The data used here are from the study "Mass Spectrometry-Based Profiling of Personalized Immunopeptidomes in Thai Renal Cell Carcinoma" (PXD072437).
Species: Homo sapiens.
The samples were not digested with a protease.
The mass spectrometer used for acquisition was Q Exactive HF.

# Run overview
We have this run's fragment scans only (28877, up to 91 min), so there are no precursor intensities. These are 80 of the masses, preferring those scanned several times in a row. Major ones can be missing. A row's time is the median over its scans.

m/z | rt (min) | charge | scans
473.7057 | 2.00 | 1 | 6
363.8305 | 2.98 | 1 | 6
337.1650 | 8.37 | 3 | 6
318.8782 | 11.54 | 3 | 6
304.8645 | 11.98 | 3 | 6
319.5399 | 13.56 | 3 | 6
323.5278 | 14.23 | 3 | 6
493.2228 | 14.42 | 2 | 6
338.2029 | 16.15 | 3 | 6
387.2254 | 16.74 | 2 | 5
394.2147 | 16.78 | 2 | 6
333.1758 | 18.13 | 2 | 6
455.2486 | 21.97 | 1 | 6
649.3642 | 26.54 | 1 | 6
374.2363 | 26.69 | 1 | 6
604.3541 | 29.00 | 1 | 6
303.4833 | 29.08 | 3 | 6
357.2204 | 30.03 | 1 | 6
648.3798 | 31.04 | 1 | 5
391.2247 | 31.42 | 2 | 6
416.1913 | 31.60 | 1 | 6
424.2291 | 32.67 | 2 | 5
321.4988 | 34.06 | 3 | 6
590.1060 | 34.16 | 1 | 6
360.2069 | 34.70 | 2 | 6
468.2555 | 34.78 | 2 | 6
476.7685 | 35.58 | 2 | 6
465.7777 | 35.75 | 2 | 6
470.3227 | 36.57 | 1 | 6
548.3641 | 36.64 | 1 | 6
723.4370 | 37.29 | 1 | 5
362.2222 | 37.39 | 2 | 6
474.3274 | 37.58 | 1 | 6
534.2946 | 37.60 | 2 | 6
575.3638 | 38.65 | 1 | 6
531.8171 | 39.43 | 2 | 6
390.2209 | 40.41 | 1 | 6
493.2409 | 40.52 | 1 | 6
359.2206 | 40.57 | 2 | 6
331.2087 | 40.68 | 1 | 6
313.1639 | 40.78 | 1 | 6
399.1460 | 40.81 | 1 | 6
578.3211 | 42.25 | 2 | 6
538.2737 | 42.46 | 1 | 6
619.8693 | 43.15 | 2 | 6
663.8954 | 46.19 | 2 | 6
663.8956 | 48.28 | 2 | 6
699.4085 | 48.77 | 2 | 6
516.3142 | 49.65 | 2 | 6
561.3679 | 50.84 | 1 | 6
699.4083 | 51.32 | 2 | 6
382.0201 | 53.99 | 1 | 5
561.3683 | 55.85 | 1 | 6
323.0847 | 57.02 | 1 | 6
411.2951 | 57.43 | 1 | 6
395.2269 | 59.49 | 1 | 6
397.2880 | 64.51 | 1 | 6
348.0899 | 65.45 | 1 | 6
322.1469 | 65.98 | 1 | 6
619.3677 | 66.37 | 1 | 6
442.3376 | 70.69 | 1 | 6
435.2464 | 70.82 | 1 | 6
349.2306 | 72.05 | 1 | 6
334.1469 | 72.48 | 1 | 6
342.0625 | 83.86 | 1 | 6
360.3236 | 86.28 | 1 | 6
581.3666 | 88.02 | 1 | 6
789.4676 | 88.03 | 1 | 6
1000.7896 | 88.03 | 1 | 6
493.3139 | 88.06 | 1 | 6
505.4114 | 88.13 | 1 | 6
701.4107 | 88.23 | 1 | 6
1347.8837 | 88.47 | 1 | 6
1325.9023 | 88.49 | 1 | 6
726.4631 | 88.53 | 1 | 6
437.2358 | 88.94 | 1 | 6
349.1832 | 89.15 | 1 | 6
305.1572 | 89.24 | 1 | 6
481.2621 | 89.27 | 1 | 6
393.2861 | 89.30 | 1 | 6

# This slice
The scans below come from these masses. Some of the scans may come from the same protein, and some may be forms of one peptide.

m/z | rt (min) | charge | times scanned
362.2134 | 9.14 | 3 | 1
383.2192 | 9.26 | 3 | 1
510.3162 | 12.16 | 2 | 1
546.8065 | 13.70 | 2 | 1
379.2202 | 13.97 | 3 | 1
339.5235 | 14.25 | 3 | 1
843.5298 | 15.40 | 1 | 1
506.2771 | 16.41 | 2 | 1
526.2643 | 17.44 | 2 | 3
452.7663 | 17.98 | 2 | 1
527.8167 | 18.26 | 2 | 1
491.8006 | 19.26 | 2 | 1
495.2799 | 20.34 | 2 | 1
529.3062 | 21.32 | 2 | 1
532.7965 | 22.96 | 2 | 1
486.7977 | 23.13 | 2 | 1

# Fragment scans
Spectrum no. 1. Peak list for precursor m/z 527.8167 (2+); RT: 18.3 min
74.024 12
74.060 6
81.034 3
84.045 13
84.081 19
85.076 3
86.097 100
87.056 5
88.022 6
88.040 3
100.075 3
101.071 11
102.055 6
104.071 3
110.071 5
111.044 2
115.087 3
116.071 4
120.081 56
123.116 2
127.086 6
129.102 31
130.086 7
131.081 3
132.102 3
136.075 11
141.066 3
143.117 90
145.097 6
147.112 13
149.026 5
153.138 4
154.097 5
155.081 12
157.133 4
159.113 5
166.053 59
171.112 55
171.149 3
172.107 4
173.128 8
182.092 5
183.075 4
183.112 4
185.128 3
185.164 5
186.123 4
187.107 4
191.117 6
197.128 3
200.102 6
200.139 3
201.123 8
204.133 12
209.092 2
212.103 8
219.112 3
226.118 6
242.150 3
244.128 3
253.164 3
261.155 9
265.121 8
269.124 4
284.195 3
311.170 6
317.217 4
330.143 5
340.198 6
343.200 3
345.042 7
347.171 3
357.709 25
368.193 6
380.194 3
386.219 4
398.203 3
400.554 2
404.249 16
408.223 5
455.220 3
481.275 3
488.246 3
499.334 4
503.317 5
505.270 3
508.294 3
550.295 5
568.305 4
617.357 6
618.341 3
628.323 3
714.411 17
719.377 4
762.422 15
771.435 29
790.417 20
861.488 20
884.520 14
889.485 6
Suggested sequence: AVLGPNVSIGK (0.99)
Protein: Mannose-1-phosphate guanylyltransferase regulatory subunit alpha (GMPPA, Q96IJ6)
Interpreted peaks:
y1	147.112
y2	204.133
y3	317.217
y4	404.249
y5	503.317
y6	617.357
y7	714.411
y7(2+)	357.709
y8	771.435
y8(2+)	386.219
y9	884.520
b2	171.112
b3	284.195
y1-H2O	129.102
y1-NH3	130.086
y2-H2O	186.123
y2-NH3	187.107
a2	143.117
int(GP-CO)	127.086
int(GP)	155.081
int(SI-CO)	173.128
int(SI-H2O)	183.112
int(SI)	201.123
int(PN)	212.103
int(GPN)	269.124
int(PNV)	311.170
int(GPNV)	368.193
int(PNVS)	398.203
int(PNVSIG)	568.305
immonium K-NH3	84.081
immonium L/I	86.097
immonium N	87.056

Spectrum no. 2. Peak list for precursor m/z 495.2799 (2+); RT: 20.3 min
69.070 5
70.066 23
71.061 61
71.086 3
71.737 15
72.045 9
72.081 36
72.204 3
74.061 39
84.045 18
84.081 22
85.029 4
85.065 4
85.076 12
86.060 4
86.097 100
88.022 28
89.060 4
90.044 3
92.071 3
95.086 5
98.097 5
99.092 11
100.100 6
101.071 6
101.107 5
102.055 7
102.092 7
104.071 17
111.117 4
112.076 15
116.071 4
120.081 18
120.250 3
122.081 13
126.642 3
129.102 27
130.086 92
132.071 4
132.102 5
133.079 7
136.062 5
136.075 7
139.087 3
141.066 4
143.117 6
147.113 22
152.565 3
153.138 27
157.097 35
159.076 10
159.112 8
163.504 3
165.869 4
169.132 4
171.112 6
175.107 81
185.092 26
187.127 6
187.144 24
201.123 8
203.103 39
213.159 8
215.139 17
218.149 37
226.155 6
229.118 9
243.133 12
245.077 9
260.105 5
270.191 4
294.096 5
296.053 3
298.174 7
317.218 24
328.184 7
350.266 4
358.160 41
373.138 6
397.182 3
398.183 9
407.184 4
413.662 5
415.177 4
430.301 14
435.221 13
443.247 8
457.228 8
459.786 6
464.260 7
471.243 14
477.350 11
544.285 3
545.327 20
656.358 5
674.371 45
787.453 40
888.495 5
Suggested sequence: TTLEDIVAK (0.99)
Protein: Versican core protein (VCAN, P13611)
Interpreted peaks:
y1	147.113
y2	218.149
y3	317.218
y4	430.301
y5	545.327
y6	674.371
y7	787.453
y8	888.495
b2	203.103
y1-H2O	129.102
y1-NH3	130.086
y2-NH3	201.123
y6-H2O	656.358
b2-H2O	185.092
b3-H2O	298.174
a1	74.061
a2	175.107
int(VA-CO)	143.117
int(VA)	171.112
int(TL-CO)	187.144
int(IV)	213.159
int(TL)	215.139
int(DI)	229.118
int(LE)	243.133
int(ED)	245.077
int(DIV)	328.184
int(LED)	358.160
int(EDIV)	457.228
int(LEDI)	471.243
immonium V	72.081
immonium E-H2O	84.045
immonium K-NH3	84.081
immonium L/I	86.097
immonium K	101.107
immonium E	102.055

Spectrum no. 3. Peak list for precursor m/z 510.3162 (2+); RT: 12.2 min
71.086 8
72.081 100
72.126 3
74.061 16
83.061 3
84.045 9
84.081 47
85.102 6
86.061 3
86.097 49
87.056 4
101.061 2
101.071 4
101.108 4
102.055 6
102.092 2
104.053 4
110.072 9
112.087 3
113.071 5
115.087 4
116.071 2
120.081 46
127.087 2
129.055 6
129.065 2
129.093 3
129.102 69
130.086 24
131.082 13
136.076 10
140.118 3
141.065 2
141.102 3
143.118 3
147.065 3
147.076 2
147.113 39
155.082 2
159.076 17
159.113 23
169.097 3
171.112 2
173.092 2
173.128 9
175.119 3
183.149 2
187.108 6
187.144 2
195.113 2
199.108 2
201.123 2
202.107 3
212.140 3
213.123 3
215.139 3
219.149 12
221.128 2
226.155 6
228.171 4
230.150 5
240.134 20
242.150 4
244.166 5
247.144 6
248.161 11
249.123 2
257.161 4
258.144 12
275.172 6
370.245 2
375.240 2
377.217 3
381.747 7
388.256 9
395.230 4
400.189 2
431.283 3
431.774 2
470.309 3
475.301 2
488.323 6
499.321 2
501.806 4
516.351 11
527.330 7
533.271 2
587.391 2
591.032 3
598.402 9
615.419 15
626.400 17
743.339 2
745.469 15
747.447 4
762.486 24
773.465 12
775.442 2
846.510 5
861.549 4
Suggested sequence: ASVFVKLQK (0.99)
Protein: Putative protein FAM10A4 (ST13P4, Q8IZP2) (or a close relative)
Interpreted peaks:
y1	147.113
y2	275.172
y3	388.256
y4	516.351
y5	615.419
y6	762.486
y6(2+)	381.747
y7	861.549
y7(2+)	431.283
b2	159.076
b3	258.144
y1-H2O	129.102
y1-NH3	130.086
y2-H2O	257.161
y3-H2O	370.245
y4-NH3	499.321
b2-H2O	141.065
b3-H2O	240.134
a2	131.082
a3	230.150
precursor-NH3(2+)	501.806
int(SV-CO)	159.113
int(SV-H2O)	169.097
int(SV)	187.108
int(VF-CO)	219.149
int(VK)	228.171
int(LQ)	242.150
int(VF)	247.144
int(FVK)	375.240
int(FVKL)	488.323
immonium V	72.081
immonium Q-NH3	84.045
immonium K-NH3	84.081
immonium L/I	86.097
immonium Q	101.071
immonium K	101.108
immonium F	120.081

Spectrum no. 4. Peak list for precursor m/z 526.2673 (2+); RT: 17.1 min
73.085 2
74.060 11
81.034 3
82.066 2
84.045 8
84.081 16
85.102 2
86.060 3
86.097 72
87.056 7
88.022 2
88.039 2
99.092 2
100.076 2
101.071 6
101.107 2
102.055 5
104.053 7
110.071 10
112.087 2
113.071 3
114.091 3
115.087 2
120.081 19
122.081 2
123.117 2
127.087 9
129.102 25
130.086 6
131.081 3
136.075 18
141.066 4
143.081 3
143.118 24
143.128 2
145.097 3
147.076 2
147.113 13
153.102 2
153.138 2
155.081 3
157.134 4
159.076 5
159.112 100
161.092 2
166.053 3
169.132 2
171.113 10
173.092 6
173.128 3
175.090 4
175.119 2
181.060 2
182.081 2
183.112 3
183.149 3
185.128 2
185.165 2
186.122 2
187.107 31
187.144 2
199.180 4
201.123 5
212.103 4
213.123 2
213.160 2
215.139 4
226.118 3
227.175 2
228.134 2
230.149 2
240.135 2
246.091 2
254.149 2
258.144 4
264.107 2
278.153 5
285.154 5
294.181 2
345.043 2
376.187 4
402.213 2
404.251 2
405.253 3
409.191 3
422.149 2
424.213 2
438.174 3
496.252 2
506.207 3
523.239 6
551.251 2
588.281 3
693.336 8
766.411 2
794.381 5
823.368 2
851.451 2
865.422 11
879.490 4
Suggested sequence: SVATGLNMMK (0.99)
Protein: BAR/IMD domain-containing adapter protein 2-like 1 (BAIAP2L1, Q9UHR4)
Interpreted peaks:
y1	147.113
y2	278.153
y3	409.191
y4	523.239
y6	693.336
y7	794.381
y8	865.422
b2	187.107
b3	258.144
y1-H2O	129.102
y1-NH3	130.086
y4-NH3	506.207
y8-H2O(2+)	424.213
b3-H2O	240.135
a2	159.112
a3	230.149
int(TG-CO)	131.081
int(TG-H2O)	141.066
int(VA-CO)	143.118
int(AT-CO)	145.097
int(AT-H2O)	155.081
int(TG)	159.076
int(VA)	171.113
int(AT)	173.092
int(LN)	228.134
int(NM)	246.091
int(GLN)	285.154
immonium T	74.060
immonium K-NH3	84.081
immonium L/I	86.097
immonium N	87.056
immonium K	101.107
immonium M	104.053

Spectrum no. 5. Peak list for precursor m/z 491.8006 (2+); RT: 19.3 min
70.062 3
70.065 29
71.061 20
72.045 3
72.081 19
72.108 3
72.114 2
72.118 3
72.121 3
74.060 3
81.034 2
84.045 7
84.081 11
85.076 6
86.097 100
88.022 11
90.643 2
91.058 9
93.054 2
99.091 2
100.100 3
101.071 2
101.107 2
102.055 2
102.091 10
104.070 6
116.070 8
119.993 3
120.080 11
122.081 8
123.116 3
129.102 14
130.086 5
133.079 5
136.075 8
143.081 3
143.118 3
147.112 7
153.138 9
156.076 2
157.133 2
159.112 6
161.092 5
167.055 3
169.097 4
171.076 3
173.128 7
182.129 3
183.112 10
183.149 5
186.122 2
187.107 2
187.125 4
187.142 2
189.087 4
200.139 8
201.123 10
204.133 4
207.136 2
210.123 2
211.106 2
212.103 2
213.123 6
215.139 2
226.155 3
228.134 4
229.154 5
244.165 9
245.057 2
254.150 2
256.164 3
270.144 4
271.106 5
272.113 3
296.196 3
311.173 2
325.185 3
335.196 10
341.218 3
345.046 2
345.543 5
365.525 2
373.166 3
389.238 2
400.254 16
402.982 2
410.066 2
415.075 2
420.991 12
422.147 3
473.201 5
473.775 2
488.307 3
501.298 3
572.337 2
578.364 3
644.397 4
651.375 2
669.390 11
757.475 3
Suggested sequence: LSLPATPVGK (0.99)
Protein: Nuclear distribution protein nudE-like 1 (NDEL1, Q9GZM8)
Interpreted peaks:
y1	147.112
y2	204.133
y4	400.254
y5	501.298
y6	572.337
y7	669.390
y7(2+)	335.196
b2	201.123
y1-H2O	129.102
y1-NH3	130.086
y2-H2O	186.122
y2-NH3	187.107
y7-H2O	651.375
b2-H2O	183.112
b3-H2O	296.196
a2	173.128
int(PA)	169.097
int(PVG)	254.150
int(PAT)	270.144
immonium P	70.065
immonium V	72.081
immonium T	74.060
immonium K-NH3	84.081
immonium L/I	86.097
immonium K	101.107

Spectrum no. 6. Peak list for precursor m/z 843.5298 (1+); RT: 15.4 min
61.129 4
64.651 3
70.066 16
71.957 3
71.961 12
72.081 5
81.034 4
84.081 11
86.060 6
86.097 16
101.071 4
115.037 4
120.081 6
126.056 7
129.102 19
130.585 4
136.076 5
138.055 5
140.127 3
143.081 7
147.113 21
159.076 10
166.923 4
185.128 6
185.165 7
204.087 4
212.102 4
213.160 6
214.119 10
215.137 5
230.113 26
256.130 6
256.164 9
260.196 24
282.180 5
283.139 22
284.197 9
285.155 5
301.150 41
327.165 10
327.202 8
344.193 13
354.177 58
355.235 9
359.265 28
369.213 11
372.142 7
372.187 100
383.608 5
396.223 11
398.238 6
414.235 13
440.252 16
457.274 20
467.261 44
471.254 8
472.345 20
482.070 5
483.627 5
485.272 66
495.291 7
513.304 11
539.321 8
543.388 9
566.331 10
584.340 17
Suggested sequence: SAAAALVLK (0.99)
Protein: Talin-1 (TLN1, Q9Y490)
Interpreted peaks:
y1	147.113
y2	260.196
y3	359.265
y4	472.345
y5	543.388
b2	159.076
b3	230.113
b4	301.150
b5	372.187
b6	485.272
b7	584.340
y1-H2O	129.102
b4-H2O	283.139
b5-H2O	354.177
b6-H2O	467.261
b7-H2O	566.331
a5	344.193
a6	457.274
int(AA)	143.081
int(AL)	185.128
int(LV-CO)	185.165
int(LV)	213.160
int(AAA)	214.119
int(AAL)	256.164
int(ALV)	284.197
int(AAAA)	285.155
int(AAAL)	327.202
int(AALV)	355.235
immonium V	72.081
immonium K-NH3	84.081
immonium L/I	86.097

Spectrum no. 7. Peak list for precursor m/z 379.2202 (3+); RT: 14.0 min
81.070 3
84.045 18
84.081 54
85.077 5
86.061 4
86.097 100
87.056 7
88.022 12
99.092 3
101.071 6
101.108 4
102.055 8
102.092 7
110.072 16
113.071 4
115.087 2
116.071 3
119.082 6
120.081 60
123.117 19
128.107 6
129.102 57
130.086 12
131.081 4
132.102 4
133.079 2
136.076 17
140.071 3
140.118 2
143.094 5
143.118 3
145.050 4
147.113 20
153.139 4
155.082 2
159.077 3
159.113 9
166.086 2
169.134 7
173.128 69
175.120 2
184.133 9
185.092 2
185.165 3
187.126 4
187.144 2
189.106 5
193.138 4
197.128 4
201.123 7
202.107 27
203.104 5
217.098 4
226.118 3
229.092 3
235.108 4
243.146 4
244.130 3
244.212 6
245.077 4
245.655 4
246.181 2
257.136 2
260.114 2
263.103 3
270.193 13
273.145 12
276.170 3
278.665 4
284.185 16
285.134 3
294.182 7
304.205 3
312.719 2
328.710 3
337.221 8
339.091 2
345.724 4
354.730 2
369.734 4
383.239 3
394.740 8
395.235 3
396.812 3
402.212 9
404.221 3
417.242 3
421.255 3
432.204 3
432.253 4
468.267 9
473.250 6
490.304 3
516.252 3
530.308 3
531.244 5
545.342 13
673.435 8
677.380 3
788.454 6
Suggested sequence: SIFDKIREK (0.99)
Protein: Gamma-tubulin complex component 5 (TUBGCP5, Q96RT8)
Interpreted peaks:
y1	147.113
y3	432.253
y4	545.342
y5	673.435
y5(2+)	337.221
y6	788.454
y6(2+)	394.740
y7(2+)	468.267
b2	201.123
y1-H2O	129.102
y1-NH3	130.086
y5-NH3(2+)	328.710
a2	173.128
immonium E-H2O	84.045
immonium K-NH3	84.081
immonium L/I	86.097
immonium K	101.108
immonium E	102.055
immonium F	120.081

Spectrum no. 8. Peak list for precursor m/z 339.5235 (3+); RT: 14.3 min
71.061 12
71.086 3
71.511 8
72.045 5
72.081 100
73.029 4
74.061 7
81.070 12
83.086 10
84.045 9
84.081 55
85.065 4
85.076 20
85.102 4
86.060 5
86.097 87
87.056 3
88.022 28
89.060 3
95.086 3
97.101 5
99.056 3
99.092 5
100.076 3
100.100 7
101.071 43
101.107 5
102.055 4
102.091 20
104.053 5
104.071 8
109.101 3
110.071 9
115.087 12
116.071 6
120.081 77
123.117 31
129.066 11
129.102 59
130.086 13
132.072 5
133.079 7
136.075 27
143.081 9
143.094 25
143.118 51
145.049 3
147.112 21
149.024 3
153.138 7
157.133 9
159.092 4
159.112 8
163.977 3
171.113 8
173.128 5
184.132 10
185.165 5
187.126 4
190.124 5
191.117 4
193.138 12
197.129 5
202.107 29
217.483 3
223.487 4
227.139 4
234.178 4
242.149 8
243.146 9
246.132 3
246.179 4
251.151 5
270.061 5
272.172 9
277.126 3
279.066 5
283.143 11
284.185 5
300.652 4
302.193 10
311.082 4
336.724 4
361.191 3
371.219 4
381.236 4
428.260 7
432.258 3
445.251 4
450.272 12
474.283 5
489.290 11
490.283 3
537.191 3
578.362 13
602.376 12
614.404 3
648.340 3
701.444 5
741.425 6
Suggested sequence: GAFYKGFVK (0.99)
Protein: RNA-binding protein FXR2 (FXR2, P51116)
Interpreted peaks:
y1	147.112
y1(2+)	74.061
y2	246.179
y3(2+)	197.129
y4	450.272
y5	578.362
y6	741.425
y6(2+)	371.219
b2	129.066
y1-H2O	129.102
y1-NH3	130.086
y4-H2O	432.258
a2	101.071
immonium V	72.081
immonium K-NH3	84.081
immonium K	101.107
immonium F	120.081
immonium Y	136.075

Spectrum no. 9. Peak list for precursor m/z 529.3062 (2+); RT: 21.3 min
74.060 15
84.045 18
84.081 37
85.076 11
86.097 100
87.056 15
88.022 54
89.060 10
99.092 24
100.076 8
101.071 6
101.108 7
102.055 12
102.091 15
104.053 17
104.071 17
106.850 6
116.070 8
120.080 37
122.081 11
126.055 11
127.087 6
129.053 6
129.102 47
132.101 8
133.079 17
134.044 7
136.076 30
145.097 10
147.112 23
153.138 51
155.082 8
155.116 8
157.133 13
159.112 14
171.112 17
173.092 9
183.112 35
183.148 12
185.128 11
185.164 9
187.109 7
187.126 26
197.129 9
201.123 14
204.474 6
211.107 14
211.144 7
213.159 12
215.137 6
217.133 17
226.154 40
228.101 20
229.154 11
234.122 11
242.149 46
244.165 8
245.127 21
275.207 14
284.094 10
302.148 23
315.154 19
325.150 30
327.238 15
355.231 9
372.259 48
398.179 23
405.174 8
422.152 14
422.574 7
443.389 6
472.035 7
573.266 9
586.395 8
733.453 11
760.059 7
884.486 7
Suggested sequence: (-17.03)-QVNFTLPKK (0.99)
Protein: Rab11 family-interacting protein 1 (RAB11FIP1, Q6WKZ4)
Interpreted peaks:
y1	147.112
y2	275.207
y3	372.259
y5	586.395
y6	733.453
b2	211.107
b3	325.150
b5	573.266
y1-H2O	129.102
y3-NH3	355.231
a1	84.045
a2	183.112
immonium T	74.060
immonium K-NH3	84.081
immonium L/I	86.097
immonium N	87.056
immonium Q	101.071
immonium K	101.108
immonium F	120.080

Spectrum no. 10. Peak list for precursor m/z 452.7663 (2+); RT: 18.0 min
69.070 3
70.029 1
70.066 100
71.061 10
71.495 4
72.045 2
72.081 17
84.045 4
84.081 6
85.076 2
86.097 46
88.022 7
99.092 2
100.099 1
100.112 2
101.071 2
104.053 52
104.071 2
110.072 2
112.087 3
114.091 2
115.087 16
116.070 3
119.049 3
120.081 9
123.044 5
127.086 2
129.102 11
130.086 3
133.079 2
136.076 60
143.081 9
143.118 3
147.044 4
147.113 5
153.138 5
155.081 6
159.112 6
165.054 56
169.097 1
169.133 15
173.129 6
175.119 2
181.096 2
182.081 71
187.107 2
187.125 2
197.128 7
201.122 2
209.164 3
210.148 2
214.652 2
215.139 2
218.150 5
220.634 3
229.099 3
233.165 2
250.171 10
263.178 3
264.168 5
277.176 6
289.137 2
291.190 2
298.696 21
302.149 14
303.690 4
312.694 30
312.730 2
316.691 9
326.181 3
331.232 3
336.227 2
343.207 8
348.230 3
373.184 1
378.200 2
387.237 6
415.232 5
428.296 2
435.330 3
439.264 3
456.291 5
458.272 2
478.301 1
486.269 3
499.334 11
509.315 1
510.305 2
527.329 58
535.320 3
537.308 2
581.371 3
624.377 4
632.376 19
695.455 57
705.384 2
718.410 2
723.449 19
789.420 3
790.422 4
Suggested sequence: SVRLAPVY (0.95)
Protein: Transforming growth factor-beta-induced protein ig-h3 (TGFBI, Q15582)
Interpreted peaks:
y1	182.081
y3	378.200
b2	187.107
b3	343.207
b4	456.291
b5	527.329
b5(2+)	264.168
b6	624.377
b6(2+)	312.694
b7	723.449
b2-H2O	169.097
b3-NH3	326.181
b4-NH3	439.264
b5-H2O	509.315
b5-NH3	510.305
b6-H2O(2+)	303.690
a2	159.112
a4	428.296
a5	499.334
a7	695.455
int(PV-CO)	169.133
int(PV)	197.128
immonium P	70.066
immonium V	72.081
immonium L/I	86.097
immonium R-NH3	112.087
immonium Y	136.076

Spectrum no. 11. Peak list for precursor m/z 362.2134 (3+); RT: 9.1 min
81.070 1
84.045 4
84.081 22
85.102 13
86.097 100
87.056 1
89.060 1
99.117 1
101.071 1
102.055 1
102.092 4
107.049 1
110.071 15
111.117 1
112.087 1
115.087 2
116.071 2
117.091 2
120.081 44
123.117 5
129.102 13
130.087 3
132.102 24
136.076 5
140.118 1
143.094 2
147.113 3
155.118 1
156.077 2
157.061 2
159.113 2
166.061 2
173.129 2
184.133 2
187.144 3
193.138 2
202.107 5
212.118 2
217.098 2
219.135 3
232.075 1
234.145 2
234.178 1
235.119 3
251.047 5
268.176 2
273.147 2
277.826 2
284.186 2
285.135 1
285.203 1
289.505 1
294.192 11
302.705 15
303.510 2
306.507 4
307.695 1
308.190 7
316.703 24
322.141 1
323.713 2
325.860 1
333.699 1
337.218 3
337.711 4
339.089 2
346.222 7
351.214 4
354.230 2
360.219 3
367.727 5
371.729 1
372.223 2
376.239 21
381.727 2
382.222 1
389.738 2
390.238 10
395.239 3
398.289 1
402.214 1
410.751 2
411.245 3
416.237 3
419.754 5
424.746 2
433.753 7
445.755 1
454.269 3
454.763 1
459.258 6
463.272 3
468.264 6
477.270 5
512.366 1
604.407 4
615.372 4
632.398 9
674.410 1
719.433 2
Suggested sequence: KRIPHFSSL (0.98)
Protein: Retinoic acid receptor RXR-beta (RXRB, P28702)
Interpreted peaks:
y1	132.102
y2	219.135
b2	285.203
b3	398.289
b5	632.398
b5(2+)	316.703
b6(2+)	390.238
b7(2+)	433.753
b8(2+)	477.270
b2-NH3	268.176
b5-NH3	615.372
b5-H2O(2+)	307.695
b5-NH3(2+)	308.190
b6-NH3(2+)	381.727
b7-H2O(2+)	424.746
b8-H2O(2+)	468.264
a5	604.407
int(PH)	235.119
int(HF)	285.135
int(FSS)	322.141
immonium K-NH3	84.081
immonium L/I	86.097
immonium H	110.071
immonium R-NH3	112.087
immonium F	120.081

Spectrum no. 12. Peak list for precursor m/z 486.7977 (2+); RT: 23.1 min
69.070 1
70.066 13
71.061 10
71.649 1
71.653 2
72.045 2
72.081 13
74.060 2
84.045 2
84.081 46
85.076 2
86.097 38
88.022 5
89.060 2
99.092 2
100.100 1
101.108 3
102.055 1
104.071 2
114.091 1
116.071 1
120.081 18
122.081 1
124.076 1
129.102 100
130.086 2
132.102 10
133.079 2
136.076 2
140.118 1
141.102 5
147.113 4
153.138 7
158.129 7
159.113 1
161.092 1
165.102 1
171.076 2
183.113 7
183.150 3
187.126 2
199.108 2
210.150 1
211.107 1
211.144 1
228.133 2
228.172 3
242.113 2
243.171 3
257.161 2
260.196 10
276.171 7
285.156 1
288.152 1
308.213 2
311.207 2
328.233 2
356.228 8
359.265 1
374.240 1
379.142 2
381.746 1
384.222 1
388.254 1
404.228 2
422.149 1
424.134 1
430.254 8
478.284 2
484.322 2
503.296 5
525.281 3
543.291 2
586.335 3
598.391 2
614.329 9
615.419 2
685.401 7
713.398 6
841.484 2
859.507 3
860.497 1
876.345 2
Suggested sequence: (-17.03)-QVFKGAVKI (0.98)
Protein: Squalene synthase (FDFT1, P37268)
Interpreted peaks:
y1	132.102
y2	260.196
y3	359.265
y6	615.419
y6(2+)	308.213
y7(2+)	381.746
b2	211.107
b5	543.291
b6	614.329
b7	713.398
b8	841.484
y1-H2O	114.091
y2-NH3	243.171
y6-NH3	598.391
b5-H2O	525.281
a1	84.045
a2	183.113
a6	586.335
a7	685.401
precursor-NH3(2+)	478.284
int(GAV)	228.133
int(KGA)	257.161
int(KGAV)	356.228
int(FKGA)	404.228
immonium V	72.081
immonium K-NH3	84.081
immonium L/I	86.097
immonium K	101.108
immonium F	120.081

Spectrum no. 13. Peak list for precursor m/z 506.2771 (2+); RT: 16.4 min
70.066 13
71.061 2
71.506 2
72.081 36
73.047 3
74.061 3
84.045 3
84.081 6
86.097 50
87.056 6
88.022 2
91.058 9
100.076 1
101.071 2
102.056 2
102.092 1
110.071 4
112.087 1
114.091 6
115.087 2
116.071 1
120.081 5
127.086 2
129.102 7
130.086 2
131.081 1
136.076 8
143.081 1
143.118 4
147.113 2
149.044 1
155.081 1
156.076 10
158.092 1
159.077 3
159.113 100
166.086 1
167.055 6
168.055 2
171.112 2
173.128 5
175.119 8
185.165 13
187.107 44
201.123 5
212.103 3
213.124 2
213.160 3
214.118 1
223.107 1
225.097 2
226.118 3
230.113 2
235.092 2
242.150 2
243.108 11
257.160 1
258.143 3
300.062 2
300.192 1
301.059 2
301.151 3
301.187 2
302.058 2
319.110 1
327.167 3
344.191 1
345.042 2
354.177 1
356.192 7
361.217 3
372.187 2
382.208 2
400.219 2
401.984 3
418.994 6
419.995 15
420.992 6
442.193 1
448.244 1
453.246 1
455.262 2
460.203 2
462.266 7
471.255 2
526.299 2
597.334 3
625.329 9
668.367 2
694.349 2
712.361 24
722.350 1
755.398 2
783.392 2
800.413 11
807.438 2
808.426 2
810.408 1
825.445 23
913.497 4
Suggested sequence: SVLSYTSVR (0.99)
Protein: Phosphatidylinositol 3,4,5-trisphosphate-dependent Rac exchanger 1 protein (PREX1, Q8TCU6)
Interpreted peaks:
y1	175.119
y3	361.217
y4	462.266
y5	625.329
y6	712.361
y7	825.445
b2	187.107
b3	300.192
y1-NH3	158.092
y2-NH3	257.160
y3-NH3	344.191
y6-H2O	694.349
y7-H2O	807.438
y7-NH3	808.426
a2	159.113
int(LS-CO)	173.128
int(VL-CO)	185.165
int(LS)	201.123
int(VL)	213.160
immonium V	72.081
immonium T	74.061
immonium L/I	86.097
immonium R-NH3	112.087
immonium Y	136.076

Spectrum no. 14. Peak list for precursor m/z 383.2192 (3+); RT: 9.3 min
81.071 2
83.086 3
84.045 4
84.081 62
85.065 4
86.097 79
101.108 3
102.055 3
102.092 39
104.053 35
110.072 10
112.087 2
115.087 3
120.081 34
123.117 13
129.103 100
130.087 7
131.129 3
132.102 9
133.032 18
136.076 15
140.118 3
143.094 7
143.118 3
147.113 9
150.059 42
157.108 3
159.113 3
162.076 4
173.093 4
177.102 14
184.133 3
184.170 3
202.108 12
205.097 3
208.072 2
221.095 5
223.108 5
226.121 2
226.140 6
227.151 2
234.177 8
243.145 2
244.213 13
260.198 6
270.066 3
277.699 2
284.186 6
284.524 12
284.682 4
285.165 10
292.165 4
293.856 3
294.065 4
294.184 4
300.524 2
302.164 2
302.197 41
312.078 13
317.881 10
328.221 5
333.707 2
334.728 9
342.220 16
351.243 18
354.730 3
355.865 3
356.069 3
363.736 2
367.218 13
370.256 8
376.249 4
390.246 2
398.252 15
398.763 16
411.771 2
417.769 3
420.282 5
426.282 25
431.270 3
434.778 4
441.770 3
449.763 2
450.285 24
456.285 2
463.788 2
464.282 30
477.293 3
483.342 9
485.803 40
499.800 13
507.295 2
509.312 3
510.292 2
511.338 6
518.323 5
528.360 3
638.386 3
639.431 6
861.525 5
Suggested sequence: KRIREIMAM (0.98)
Protein: Adipocyte enhancer-binding protein 1 (AEBP1, Q8IUX7)
Interpreted peaks:
y1	150.059
y2	221.095
b4(2+)	277.699
b5(2+)	342.220
b6(2+)	398.763
b7(2+)	464.282
b8(2+)	499.800
b5-NH3(2+)	333.707
b6-NH3(2+)	390.246
a1	101.108
immonium E-H2O	84.045
immonium K-NH3	84.081
immonium L/I	86.097
immonium E	102.055
immonium M	104.053
immonium R-NH3	112.087

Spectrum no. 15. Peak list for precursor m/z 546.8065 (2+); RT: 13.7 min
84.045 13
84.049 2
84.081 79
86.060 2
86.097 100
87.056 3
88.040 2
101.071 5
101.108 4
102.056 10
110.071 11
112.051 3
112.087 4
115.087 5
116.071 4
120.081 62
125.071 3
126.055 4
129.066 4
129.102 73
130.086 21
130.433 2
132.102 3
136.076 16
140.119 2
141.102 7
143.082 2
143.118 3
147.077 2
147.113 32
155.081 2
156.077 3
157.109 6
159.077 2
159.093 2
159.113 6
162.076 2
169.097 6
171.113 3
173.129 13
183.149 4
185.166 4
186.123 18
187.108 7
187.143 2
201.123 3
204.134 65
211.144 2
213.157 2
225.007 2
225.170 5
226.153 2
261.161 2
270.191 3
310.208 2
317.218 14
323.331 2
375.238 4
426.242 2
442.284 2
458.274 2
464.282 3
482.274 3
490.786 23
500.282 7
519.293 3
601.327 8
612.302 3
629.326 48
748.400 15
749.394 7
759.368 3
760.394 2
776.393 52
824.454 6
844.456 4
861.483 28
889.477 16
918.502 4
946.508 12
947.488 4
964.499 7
Suggested sequence: RITEEFLGK (0.99)
Protein: Versican core protein (VCAN, P13611)
Interpreted peaks:
y1	147.113
y2	204.134
y3	317.218
y4	464.282
b2	270.191
b4	500.282
b5	629.326
b6	776.393
b7	889.477
b8	946.508
y1-H2O	129.102
y1-NH3	130.086
y2-H2O	186.123
y2-NH3	187.108
y8-H2O	918.502
b4-H2O	482.274
b5-NH3	612.302
b6-NH3	759.368
a5	601.327
a6	748.400
a7	861.483
int(LG-CO)	143.118
int(LG)	171.113
int(FL)	261.161
immonium E-H2O	84.045
immonium K-NH3	84.081
immonium L/I	86.097
immonium K	101.108
immonium E	102.056
immonium R-NH3	112.087
immonium F	120.081

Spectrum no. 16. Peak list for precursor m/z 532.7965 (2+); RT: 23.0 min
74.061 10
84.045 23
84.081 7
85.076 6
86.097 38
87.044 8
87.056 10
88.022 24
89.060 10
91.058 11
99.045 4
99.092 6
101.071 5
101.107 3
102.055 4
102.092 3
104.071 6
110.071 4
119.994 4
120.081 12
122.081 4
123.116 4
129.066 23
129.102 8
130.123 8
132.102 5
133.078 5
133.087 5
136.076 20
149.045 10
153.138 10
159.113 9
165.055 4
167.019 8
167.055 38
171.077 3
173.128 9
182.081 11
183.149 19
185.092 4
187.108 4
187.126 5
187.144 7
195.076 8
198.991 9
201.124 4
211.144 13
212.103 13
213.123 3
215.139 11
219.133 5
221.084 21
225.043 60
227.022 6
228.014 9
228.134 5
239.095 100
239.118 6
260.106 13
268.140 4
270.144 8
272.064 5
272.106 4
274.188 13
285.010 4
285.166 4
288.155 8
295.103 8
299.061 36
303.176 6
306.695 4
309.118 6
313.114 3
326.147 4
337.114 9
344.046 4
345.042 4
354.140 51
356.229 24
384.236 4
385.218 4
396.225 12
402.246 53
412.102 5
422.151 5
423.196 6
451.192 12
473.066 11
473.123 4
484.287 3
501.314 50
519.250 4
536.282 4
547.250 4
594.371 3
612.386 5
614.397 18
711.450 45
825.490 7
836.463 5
Suggested sequence: (-17.03)-QQNPLVQRV (0.99)
Protein: Calcineurin subunit B type 1 (PPP3R1, P63098)
Interpreted peaks:
y2	274.188
y3	402.246
y4	501.314
y5	614.397
y6	711.450
y6(2+)	356.229
y7	825.490
b3	354.140
b4	451.192
y3-H2O	384.236
y3-NH3	385.218
y4-NH3	484.287
b3-NH3	337.114
b5-NH3	547.250
a1	84.045
a2	212.103
a3	326.147
a4	423.196
int(PLVQR)	594.371
immonium L/I	86.097
immonium N	87.056
immonium Q	101.071

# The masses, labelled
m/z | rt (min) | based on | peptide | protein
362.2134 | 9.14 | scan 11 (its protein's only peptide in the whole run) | KRIPHFSSL | RXRB (rests on one peptide)
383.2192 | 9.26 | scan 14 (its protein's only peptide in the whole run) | KRIREIMAM | AEBP1 (rests on one peptide)
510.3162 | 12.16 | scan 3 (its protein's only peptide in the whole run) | ASVFVKLQK | ST13P4 (or a close relative) (rests on one peptide)
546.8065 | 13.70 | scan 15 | RITEEFLGK | VCAN
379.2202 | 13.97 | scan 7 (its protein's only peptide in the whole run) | SIFDKIREK | TUBGCP5 (rests on one peptide)
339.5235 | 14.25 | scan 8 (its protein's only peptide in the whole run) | GAFYKGFVK | FXR2 (rests on one peptide)
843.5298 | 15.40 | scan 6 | SAAAALVLK | TLN1
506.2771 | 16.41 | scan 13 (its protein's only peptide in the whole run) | SVLSYTSVR | PREX1 (rests on one peptide)
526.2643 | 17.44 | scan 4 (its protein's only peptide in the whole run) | SVATGLNMMK | BAIAP2L1 (rests on one peptide)
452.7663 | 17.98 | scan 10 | SVRLAPVY | TGFBI
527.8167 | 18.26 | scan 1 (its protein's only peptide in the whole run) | AVLGPNVSIGK | GMPPA (rests on one peptide)
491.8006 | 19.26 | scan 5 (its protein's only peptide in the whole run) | LSLPATPVGK | NDEL1 (rests on one peptide)
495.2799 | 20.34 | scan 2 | TTLEDIVAK | VCAN
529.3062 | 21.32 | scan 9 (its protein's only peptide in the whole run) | (-17.03)-QVNFTLPKK | RAB11FIP1 (rests on one peptide)
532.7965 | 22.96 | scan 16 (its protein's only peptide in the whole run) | (-17.03)-QQNPLVQRV | PPP3R1 (rests on one peptide)
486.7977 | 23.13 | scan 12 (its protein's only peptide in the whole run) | (-17.03)-QVFKGAVKI | FDFT1 (rests on one peptide)

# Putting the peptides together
- Scans 2 and 15: 2 peptides of Versican core protein (VCAN, P13611). These scans cover residues 630-638 and 1261-1269 of its 3396 residues.